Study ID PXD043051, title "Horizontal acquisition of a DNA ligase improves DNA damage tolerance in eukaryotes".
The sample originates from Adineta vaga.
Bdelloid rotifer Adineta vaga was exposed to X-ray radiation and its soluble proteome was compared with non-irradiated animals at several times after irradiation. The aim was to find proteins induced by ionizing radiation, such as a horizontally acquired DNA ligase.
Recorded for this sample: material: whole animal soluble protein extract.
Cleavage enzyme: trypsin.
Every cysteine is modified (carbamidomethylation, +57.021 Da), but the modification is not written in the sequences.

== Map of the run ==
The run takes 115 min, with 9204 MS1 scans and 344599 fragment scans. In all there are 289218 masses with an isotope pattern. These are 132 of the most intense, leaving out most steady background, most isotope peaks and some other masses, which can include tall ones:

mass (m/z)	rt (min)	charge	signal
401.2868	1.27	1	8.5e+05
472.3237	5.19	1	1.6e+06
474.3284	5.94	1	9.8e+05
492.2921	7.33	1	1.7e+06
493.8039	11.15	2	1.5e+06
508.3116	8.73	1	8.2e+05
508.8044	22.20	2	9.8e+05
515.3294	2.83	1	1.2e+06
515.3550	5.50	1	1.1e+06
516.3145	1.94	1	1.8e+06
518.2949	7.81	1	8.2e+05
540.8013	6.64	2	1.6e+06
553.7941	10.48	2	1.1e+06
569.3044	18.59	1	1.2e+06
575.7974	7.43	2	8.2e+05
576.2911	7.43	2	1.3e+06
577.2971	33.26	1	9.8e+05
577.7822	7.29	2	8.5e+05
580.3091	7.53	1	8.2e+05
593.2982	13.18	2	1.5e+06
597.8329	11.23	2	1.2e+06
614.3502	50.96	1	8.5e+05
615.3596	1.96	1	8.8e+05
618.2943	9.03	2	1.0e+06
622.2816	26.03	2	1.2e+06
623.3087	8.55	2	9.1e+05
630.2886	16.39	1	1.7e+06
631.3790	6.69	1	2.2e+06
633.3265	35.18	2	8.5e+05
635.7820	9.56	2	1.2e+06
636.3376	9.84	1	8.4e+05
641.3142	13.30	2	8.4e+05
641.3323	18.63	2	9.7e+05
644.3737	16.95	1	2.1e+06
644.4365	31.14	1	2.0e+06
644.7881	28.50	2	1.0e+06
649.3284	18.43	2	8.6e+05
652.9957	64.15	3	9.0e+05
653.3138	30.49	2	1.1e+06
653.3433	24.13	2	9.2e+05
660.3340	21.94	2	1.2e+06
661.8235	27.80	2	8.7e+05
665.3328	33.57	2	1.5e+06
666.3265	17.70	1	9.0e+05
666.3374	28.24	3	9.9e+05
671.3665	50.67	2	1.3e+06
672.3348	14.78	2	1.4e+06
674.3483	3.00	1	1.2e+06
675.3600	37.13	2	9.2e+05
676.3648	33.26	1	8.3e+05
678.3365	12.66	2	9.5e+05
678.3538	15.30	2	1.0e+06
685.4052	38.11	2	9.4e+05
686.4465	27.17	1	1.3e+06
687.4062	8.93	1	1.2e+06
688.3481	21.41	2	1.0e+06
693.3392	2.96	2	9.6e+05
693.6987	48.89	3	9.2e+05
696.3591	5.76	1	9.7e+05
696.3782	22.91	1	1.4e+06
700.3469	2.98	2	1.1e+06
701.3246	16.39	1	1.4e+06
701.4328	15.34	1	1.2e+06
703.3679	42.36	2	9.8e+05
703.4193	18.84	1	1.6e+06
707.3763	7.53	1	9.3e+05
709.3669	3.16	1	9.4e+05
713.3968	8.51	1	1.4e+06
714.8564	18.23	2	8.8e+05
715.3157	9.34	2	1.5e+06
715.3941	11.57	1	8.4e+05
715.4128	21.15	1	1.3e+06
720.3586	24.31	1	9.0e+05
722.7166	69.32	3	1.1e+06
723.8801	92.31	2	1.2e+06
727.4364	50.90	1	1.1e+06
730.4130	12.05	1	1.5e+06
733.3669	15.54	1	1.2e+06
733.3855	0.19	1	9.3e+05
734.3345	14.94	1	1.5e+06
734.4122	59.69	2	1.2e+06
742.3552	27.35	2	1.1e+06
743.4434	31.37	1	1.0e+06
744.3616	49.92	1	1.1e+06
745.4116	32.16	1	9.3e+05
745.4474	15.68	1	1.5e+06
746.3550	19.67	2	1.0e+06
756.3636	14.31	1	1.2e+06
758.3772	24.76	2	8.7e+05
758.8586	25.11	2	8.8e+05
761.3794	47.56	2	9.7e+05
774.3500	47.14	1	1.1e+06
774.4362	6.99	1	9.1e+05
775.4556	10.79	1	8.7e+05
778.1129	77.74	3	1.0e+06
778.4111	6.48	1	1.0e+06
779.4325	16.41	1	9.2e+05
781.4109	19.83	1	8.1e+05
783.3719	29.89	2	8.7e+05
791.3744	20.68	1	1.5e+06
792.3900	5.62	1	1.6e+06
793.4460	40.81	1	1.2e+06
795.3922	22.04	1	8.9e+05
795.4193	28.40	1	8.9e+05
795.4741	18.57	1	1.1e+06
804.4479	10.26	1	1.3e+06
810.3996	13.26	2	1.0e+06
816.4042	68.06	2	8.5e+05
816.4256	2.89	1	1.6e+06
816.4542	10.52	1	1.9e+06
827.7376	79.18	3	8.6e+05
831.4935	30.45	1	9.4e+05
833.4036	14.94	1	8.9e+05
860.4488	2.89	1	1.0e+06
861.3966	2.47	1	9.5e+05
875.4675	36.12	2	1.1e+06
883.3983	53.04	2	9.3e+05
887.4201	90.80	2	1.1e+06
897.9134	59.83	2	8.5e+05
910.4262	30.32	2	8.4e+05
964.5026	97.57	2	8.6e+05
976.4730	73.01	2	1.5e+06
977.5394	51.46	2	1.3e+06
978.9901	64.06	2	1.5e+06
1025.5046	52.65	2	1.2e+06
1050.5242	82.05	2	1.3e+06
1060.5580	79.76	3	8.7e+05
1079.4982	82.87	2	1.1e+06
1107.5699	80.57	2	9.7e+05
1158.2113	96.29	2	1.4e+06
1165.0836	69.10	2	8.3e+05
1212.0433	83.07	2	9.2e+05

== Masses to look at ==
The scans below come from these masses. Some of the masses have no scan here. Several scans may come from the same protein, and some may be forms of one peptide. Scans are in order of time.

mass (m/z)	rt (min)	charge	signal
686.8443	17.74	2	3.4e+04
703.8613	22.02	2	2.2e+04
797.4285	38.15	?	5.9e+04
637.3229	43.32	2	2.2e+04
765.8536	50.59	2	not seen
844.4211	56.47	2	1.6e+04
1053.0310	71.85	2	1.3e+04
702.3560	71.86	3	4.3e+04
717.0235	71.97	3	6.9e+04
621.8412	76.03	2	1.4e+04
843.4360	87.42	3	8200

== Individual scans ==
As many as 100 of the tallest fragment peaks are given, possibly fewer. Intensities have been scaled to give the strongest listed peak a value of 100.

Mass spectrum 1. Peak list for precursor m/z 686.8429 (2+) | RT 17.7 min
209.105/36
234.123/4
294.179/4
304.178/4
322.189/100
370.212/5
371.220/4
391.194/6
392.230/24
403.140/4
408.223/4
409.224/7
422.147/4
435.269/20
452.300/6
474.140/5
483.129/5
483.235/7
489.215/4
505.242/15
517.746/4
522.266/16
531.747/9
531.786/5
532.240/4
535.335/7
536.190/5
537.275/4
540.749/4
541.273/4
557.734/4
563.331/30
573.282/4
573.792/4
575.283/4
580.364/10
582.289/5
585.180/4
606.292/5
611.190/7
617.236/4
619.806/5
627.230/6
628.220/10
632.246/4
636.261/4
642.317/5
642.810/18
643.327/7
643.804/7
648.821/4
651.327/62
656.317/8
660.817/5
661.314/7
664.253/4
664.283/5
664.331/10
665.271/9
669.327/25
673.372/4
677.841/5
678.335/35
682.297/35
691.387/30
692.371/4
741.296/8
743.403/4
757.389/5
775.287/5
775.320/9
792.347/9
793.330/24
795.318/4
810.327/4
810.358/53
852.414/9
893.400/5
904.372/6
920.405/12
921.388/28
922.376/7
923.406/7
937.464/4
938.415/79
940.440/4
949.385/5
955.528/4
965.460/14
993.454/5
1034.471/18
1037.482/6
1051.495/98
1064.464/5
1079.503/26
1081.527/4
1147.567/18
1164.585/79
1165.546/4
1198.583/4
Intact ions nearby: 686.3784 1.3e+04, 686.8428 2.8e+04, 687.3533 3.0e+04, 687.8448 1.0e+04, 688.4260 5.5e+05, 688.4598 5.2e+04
Peptide matches:
  AHLLQQCNNFK: very high, 99%
Fragment matches: {"294.18": "y2+", "408.22": "y3+", "522.27": "y4+", "682.30": "y5+", "810.36": "y6+", "938.42": "y7+", "1051.50": "y8+", "1164.59": "y9+", "651.33": "y10++", "209.11": "b2+", "322.19": "b3+", "435.27": "b4+", "563.33": "b5+", "691.39": "b6+", "965.46": "b8+", "483.24": "b8++", "1079.50": "b9+", "391.19": "y3-NH3+", "505.24": "y4-NH3+", "665.27": "y5-NH3+", "793.33": "y6-NH3+", "921.39": "y7-NH3+", "1034.47": "y8-NH3+", "517.75": "y8-NH3++", "1147.57": "y9-NH3+", "642.81": "y10-NH3++", "304.18": "b3-H2O+", "673.37": "b6-H2O+", "531.75": "b9-NH3++", "535.34": "a5+", "937.46": "a8+", "677.84": "precursor-H2O++", "678.34": "precursor-NH3++", "403.14": "int QCN", "536.19": "int CNNF"}

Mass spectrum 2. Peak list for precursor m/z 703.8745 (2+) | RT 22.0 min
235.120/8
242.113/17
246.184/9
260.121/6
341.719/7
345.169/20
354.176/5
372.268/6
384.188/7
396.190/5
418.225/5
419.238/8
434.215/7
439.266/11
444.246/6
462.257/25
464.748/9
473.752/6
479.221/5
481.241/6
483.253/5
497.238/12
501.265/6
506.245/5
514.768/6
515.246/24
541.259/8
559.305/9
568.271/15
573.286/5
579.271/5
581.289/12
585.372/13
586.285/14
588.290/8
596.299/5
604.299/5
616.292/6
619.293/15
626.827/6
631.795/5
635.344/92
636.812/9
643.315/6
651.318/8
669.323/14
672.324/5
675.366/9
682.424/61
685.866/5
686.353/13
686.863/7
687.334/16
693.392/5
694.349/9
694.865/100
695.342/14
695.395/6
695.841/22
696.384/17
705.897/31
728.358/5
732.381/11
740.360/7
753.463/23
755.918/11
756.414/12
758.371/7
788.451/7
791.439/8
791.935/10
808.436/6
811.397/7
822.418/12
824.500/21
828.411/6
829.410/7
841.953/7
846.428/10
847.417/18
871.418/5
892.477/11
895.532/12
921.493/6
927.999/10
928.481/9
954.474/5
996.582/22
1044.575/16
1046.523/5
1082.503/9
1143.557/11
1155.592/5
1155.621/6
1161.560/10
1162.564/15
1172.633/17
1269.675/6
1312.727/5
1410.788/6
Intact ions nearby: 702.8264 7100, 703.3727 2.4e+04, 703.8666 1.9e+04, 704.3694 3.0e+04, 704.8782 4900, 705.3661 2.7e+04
Peptide matches:
  HPQAGQLNVTDVK: very high, 99%
Fragment matches: {"246.18": "y2+", "462.26": "y4+", "675.37": "y6+", "788.45": "y7+", "1044.58": "y10+", "1172.63": "y11+", "1269.68": "y12+", "635.34": "y12++", "235.12": "b2+", "434.22": "b4+", "619.29": "b6+", "732.38": "b7+", "846.43": "b8+", "1046.52": "b10+", "1161.56": "b11+", "581.29": "b11++", "444.25": "y4-H2O+", "1155.59": "y11-NH3+", "626.83": "y12-NH3++", "345.17": "b3-H2O+", "828.41": "b8-H2O+", "829.41": "b8-NH3+", "928.48": "b9-NH3+", "514.77": "b10-H2O++", "1143.56": "b11-H2O+", "694.87": "precursor-H2O++", "354.18": "int PQAG"}

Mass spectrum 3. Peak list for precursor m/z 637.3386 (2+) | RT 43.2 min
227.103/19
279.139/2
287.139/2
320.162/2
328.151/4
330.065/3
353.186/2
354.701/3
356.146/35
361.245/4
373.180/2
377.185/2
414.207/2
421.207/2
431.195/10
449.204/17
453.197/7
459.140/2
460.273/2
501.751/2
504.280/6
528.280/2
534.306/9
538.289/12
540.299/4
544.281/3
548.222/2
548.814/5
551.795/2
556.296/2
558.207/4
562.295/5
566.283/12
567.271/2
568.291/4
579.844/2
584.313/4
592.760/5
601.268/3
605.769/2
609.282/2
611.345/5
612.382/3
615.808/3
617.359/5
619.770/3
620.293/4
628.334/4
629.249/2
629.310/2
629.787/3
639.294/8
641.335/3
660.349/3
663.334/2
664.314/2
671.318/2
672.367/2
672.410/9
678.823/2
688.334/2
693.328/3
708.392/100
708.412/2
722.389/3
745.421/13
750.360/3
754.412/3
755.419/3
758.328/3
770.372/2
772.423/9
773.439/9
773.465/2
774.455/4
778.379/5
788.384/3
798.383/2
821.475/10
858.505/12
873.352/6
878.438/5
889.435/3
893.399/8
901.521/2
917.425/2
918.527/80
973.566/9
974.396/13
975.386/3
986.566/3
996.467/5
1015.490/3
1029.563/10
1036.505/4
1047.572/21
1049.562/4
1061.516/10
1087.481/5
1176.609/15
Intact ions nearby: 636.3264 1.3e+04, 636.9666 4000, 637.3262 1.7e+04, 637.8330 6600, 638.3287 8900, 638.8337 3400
Peptide matches:
  PEEPIPSYTIK: very high, 99%
Fragment matches: {"361.25": "y3+", "611.35": "y5+", "708.39": "y6+", "354.70": "y6++", "821.48": "y7+", "918.53": "y8+", "1047.57": "y9+", "1176.61": "y10+", "227.10": "b2+", "356.15": "b3+", "453.20": "b4+", "566.28": "b5+", "663.33": "b6+", "750.36": "b7+", "1029.56": "y9-H2O+", "996.47": "b9-H2O+", "328.15": "a3+", "538.29": "a5+", "628.33": "precursor-H2O++", "449.20": "int PSYT"}

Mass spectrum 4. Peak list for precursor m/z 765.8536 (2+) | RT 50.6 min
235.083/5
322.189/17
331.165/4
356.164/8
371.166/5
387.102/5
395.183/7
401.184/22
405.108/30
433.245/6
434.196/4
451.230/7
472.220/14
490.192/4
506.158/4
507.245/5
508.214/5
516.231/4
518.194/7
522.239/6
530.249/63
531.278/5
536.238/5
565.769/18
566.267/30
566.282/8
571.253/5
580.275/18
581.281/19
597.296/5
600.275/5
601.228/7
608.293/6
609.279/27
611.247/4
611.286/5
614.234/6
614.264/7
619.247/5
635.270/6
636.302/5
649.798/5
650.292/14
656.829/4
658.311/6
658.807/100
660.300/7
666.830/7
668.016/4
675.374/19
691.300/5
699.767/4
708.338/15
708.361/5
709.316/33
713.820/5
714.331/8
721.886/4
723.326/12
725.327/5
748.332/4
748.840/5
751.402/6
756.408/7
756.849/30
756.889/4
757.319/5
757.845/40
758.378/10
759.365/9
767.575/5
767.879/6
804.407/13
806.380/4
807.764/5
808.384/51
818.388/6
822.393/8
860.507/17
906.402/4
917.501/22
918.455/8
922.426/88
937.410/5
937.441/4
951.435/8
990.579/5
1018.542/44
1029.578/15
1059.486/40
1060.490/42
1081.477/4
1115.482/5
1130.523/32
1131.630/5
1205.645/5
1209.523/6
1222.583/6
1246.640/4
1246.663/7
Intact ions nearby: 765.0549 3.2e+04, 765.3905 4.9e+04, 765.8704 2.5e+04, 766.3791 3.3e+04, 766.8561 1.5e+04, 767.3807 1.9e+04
Peptide matches:
  DVWAHNVEEEFR: very high, 99%
Fragment matches: {"322.19": "y2+", "451.23": "y3+", "580.28": "y4+", "709.32": "y5+", "808.38": "y6+", "922.43": "y7+", "1059.49": "y8+", "530.25": "y8++", "1130.52": "y9+", "565.77": "y9++", "658.81": "y10++", "708.34": "y11++", "401.18": "b3+", "472.22": "b4+", "609.28": "b5+", "723.33": "b6+", "822.39": "b7+", "951.44": "b8+", "1209.52": "b10+", "691.30": "y5-H2O+", "649.80": "y10-H2O++", "650.29": "y10-NH3++", "581.28": "a5+", "756.85": "precursor-H2O++", "395.18": "int WAH", "1060.49": "y8+ M+1"}

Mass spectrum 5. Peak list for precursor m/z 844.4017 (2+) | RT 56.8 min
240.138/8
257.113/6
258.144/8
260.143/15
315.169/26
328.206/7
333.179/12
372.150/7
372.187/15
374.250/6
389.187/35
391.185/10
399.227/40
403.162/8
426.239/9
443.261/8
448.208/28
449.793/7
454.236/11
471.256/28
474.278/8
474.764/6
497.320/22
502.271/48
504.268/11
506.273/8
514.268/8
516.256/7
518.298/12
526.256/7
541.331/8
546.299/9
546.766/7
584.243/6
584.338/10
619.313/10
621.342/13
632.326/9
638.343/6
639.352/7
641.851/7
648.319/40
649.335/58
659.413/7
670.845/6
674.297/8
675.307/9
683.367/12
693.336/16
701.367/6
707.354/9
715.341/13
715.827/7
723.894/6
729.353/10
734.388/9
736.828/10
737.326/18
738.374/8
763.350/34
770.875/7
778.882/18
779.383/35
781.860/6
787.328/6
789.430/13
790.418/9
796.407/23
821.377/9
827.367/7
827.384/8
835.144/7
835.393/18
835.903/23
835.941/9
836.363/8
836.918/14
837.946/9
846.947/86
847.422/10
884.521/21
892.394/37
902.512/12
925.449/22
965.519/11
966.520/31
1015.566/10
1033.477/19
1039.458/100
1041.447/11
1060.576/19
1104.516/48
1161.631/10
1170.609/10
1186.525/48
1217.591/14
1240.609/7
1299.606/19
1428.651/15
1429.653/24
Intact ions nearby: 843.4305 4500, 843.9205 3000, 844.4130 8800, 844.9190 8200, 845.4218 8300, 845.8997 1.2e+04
Peptide matches:
  MKELFFEDSIDEGK: very high, 99%
Fragment matches: {"333.18": "y3+", "448.21": "y4+", "648.32": "y6+", "763.35": "y7+", "892.39": "y8+", "1039.46": "y9+", "1186.53": "y10+", "1299.61": "y11+", "1428.65": "y12+", "778.88": "y13++", "260.14": "b2+", "389.19": "b3+", "502.27": "b4+", "649.34": "b5+", "796.41": "b6+", "925.45": "b7+", "1240.61": "b10+", "315.17": "y3-H2O+", "779.38": "b6-NH3+", "474.28": "a4+", "621.34": "a5+", "835.39": "precursor-H2O++", "518.30": "int KELF", "1429.65": "y12+ M+1"}

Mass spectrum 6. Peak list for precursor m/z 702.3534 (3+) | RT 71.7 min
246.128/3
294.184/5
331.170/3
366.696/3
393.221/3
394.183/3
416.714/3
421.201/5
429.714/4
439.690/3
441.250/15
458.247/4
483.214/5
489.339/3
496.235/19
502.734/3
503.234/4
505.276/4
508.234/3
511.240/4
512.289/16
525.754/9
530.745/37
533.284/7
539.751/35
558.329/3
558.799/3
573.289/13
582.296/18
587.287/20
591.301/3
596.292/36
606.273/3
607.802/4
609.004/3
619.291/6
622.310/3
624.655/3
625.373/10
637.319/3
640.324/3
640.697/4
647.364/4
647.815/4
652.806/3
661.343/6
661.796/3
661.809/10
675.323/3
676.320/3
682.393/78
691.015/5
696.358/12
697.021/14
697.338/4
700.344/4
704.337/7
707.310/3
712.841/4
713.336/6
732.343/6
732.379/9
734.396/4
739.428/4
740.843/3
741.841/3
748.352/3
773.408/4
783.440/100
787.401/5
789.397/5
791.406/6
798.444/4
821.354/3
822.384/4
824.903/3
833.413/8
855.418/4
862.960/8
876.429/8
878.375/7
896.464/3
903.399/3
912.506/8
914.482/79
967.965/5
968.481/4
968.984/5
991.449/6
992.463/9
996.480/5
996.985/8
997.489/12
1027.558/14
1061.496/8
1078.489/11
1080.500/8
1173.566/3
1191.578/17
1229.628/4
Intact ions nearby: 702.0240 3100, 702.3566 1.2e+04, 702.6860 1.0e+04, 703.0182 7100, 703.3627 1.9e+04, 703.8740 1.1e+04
Peptide matches:
  IGPQHQAGSDSLMTGLAFFK: very high, 99%
Fragment matches: {"294.18": "y2+", "441.25": "y3+", "512.29": "y4+", "625.37": "y5+", "682.39": "y6+", "783.44": "y7+", "914.48": "y8+", "1027.56": "y9+", "1229.63": "y11+", "855.42": "y16++", "967.97": "y18++", "996.48": "y19++", "533.28": "b5+", "661.34": "b6+", "331.17": "b6++", "732.38": "b7+", "366.70": "b7++", "789.40": "b8+", "876.43": "b9+", "991.45": "b10+", "496.24": "b10++", "1078.49": "b11+", "539.75": "b11++", "1191.58": "b12+", "596.29": "b12++", "661.81": "b13++", "740.84": "b15++", "896.46": "y8-H2O+", "505.28": "y9-H2O++", "429.71": "b9-H2O++", "530.75": "b11-H2O++", "1173.57": "b12-H2O+", "587.29": "b12-H2O++", "652.81": "b13-H2O++", "732.34": "b15-NH3++", "696.36": "precursor-H2O+++", "394.18": "int QHQ", "619.29": "int PQHQAG", "996.99": "y19++ M+1", "997.49": "y19++ M+2"}

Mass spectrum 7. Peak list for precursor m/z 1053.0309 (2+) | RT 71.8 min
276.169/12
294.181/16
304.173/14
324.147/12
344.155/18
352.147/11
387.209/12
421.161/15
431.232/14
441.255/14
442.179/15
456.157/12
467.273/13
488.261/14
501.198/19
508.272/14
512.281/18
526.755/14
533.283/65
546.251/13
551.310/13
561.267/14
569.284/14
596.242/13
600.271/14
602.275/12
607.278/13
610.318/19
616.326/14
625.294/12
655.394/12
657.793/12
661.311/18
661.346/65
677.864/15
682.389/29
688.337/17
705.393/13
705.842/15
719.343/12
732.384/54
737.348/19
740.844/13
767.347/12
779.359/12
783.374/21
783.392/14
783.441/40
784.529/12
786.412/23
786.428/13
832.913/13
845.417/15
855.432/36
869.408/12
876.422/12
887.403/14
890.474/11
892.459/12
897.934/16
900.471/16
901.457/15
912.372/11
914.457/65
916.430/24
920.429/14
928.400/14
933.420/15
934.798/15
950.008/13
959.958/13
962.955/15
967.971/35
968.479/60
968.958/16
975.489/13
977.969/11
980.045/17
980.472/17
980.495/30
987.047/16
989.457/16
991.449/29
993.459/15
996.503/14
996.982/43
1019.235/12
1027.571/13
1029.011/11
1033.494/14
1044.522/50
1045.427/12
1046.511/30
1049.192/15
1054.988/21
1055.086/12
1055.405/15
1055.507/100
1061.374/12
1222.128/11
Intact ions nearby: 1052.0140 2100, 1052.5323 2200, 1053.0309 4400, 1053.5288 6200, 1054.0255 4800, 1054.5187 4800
Same neutral mass as scan 6, in a different charge state and at about the same time. Shared peaks include scan 6's y3+, y4+, y6+, y7+, y9+, y16++, y18++ and y19++.
Peptide matches:
  IGPQHQAGSDSLMTGLAFFK: very high, 99%
Fragment matches: {"294.18": "y2+", "441.26": "y3+", "512.28": "y4+", "682.39": "y6+", "783.44": "y7+", "1027.57": "y9+", "855.43": "y16++", "967.97": "y18++", "996.50": "y19++", "533.28": "b5+", "661.35": "b6+", "732.38": "b7+", "876.42": "b9+", "991.45": "b10+", "740.84": "b15++", "832.91": "b17++", "276.17": "y2-H2O+", "897.93": "b18-NH3++", "1044.52": "precursor-NH3++", "344.16": "int QAGS", "968.48": "y18++ M+1"}

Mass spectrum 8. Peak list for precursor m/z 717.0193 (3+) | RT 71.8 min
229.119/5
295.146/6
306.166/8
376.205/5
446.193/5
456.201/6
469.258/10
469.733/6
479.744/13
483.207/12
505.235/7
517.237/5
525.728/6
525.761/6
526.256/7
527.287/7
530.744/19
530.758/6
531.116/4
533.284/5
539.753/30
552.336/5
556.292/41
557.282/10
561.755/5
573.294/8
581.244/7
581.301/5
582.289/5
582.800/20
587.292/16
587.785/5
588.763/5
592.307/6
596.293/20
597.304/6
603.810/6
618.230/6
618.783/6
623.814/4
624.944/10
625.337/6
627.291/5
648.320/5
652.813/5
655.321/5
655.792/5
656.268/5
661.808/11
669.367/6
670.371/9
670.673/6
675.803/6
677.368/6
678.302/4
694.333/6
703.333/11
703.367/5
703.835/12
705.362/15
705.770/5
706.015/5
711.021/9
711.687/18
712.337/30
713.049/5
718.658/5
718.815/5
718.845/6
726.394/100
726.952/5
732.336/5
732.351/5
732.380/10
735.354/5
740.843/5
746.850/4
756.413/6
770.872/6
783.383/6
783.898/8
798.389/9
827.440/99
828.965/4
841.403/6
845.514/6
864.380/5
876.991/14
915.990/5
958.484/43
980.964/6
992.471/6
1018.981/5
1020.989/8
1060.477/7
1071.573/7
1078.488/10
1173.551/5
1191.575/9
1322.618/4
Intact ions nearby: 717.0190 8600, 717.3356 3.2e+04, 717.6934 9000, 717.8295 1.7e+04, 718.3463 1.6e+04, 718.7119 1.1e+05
Peptide matches:
  IGPQHQAGSDSLMTGLSFFR: high, 90%
Fragment matches: {"469.26": "y3+", "556.29": "y4+", "669.37": "y5+", "726.39": "y6+", "827.44": "y7+", "958.48": "y8+", "479.74": "y8++", "1071.57": "y9+", "533.28": "b5+", "732.38": "b7+", "1078.49": "b11+", "539.75": "b11++", "1191.58": "b12+", "596.29": "b12++", "1322.62": "b13+", "661.81": "b13++", "712.34": "b14++", "740.84": "b15++", "527.29": "y9-H2O++", "980.96": "y18-H2O++", "1060.48": "b11-H2O+", "530.74": "b11-H2O++", "587.29": "b12-H2O++", "587.79": "b12-NH3++", "652.81": "b13-H2O++", "703.33": "b14-H2O++", "732.34": "b15-NH3++", "711.02": "precursor-H2O+++", "295.15": "int FF", "703.84": "b14-H2O++ M+1"}

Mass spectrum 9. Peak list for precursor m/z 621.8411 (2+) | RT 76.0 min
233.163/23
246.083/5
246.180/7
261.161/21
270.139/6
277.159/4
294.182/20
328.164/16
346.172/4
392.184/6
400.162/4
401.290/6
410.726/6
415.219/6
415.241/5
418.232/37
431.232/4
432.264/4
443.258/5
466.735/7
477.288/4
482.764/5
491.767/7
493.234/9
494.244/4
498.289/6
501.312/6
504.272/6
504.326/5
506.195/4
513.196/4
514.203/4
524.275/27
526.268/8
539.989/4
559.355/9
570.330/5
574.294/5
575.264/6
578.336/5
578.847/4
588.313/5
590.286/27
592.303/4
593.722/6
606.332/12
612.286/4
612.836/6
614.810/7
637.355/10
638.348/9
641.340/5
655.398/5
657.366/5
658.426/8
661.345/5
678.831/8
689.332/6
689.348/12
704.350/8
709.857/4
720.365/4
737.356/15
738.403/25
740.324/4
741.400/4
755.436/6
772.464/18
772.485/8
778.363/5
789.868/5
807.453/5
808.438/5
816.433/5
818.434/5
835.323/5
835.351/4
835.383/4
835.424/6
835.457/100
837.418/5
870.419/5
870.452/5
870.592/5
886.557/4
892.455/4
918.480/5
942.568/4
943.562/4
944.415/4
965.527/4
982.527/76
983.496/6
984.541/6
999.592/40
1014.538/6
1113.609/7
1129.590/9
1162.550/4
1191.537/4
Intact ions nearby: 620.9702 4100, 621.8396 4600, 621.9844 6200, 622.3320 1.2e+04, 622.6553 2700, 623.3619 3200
Peptide matches:
  IFFPTIYDVK: very high, 99%
Fragment matches: {"246.18": "y2+", "524.28": "y4+", "637.36": "y5+", "738.40": "y6+", "835.46": "y7+", "418.23": "y7++", "982.53": "y8+", "491.77": "y8++", "1129.59": "y9+", "261.16": "b2+", "606.33": "b5+", "818.43": "y7-NH3+", "482.76": "y8-H2O++", "588.31": "b5-H2O+", "233.16": "a2+", "578.34": "a5+", "612.84": "precursor-H2O++", "392.18": "int IYD", "590.29": "int PTIYD", "689.35": "int PTIYDV"}

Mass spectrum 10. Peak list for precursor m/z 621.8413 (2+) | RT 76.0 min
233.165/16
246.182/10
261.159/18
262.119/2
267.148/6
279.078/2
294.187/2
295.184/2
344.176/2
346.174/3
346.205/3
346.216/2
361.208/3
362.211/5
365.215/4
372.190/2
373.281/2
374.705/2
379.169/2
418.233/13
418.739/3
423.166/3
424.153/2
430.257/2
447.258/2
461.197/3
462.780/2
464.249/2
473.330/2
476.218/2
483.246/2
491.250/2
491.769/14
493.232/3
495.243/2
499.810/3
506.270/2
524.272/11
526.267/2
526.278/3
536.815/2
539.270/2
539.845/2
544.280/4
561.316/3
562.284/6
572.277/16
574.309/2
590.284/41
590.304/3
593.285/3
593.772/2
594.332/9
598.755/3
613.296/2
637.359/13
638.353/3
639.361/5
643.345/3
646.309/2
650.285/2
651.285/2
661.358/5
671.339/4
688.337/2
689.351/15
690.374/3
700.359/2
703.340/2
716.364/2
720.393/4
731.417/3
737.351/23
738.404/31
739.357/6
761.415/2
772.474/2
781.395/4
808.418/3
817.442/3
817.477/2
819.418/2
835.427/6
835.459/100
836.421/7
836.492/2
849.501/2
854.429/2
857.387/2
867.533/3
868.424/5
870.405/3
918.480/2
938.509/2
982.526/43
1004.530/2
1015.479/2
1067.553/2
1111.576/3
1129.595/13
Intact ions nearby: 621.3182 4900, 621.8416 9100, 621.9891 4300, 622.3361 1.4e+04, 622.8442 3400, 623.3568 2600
The same precursor as scan 9 and at about the same time. Recurring here: that scan's y4+, y5+, y6+, y7+, y7++, y8+, y8++ and y9+.
Peptide matches:
  IFFPTIYDVK: very high, 99%
Fragment matches: {"246.18": "y2+", "361.21": "y3+", "524.27": "y4+", "637.36": "y5+", "738.40": "y6+", "835.46": "y7+", "418.23": "y7++", "982.53": "y8+", "491.77": "y8++", "1129.60": "y9+", "261.16": "b2+", "720.39": "y6-H2O+", "817.44": "y7-H2O+", "1111.58": "y9-H2O+", "233.17": "a2+", "346.17": "int FPT", "491.25": "int IYDV", "493.23": "int TIYD", "590.28": "int PTIYD", "689.35": "int PTIYDV"}

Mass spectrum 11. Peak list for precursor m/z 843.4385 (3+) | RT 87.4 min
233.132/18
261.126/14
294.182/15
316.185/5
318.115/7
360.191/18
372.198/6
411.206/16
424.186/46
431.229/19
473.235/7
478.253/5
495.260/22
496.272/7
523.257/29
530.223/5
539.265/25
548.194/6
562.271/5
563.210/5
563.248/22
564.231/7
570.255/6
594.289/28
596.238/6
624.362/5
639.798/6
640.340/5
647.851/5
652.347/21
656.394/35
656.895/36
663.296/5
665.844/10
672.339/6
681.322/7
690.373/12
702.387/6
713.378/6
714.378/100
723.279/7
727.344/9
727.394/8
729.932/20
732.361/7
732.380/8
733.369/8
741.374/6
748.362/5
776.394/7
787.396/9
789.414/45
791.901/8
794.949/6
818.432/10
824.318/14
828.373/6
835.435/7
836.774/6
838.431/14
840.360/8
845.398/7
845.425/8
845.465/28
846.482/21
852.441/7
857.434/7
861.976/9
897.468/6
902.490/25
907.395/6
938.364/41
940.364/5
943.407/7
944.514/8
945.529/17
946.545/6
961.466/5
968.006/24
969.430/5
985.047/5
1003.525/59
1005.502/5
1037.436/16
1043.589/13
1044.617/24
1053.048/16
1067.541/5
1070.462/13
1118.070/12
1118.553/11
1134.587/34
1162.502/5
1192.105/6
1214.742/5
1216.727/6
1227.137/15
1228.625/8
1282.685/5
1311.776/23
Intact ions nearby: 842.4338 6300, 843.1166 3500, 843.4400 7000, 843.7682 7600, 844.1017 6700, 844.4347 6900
Peptide matches:
  YPYVAMDTEFPGIVVRPLGEFK: very high, 99%
Fragment matches: {"294.18": "y2+", "690.37": "y6+", "846.48": "y7+", "1044.62": "y9+", "1214.74": "y11+", "1311.78": "y12+", "656.39": "y12++", "729.93": "y13++", "902.49": "y16++", "968.01": "y17++", "1003.53": "y18++", "1053.05": "y19++", "1134.59": "y20++", "261.13": "b2+", "424.19": "b3+", "523.26": "b4+", "594.29": "b5+", "840.36": "b7+", "1070.46": "b9+", "1118.07": "b20++", "233.13": "a2+", "495.26": "a4+", "360.19": "int PYV", "431.23": "int PYVA", "562.27": "int PYVAM", "656.90": "y12++ M+1"}

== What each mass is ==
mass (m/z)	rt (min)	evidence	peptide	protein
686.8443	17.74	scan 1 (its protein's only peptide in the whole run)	AHLLQQCNNFK	Uncharacterized protein (A0A814H3I5) (rests on one peptide)
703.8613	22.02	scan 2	HPQAGQLNVTDVK	a variant or close relative of UDENN domain-containing protein (A0A815Q281)
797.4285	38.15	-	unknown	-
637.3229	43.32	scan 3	PEEPIPSYTIK	poly(A)-specific ribonuclease (A0A816DHW7)
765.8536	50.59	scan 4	DVWAHNVEEEFR	poly(A)-specific ribonuclease (A0A816DHW7)
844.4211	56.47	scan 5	MKELFFEDSIDEGK	poly(A)-specific ribonuclease (A0A816DHW7)
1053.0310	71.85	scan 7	IGPQHQAGSDSLMTGLAFFK	a variant or close relative of poly(A)-specific ribonuclease (A0A816DHW7)
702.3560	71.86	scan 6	IGPQHQAGSDSLMTGLAFFK	a variant or close relative of poly(A)-specific ribonuclease (A0A816DHW7)
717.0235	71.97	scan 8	IGPQHQAGSDSLMTGLSFFR	poly(A)-specific ribonuclease (A0A816DHW7)
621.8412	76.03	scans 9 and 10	IFFPTIYDVK	poly(A)-specific ribonuclease (A0A816DHW7)
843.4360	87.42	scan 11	YPYVAMDTEFPGIVVRPLGEFK	poly(A)-specific ribonuclease (A0A816DHW7)

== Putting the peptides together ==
- Scans 3, 4, 5, 6, 7, 8, 9, 10 and 11: 7 peptides of poly(A)-specific ribonuclease (XAT740_LOCUS51932, A0A816DHW7, Adineta ricciae) or of its close relatives.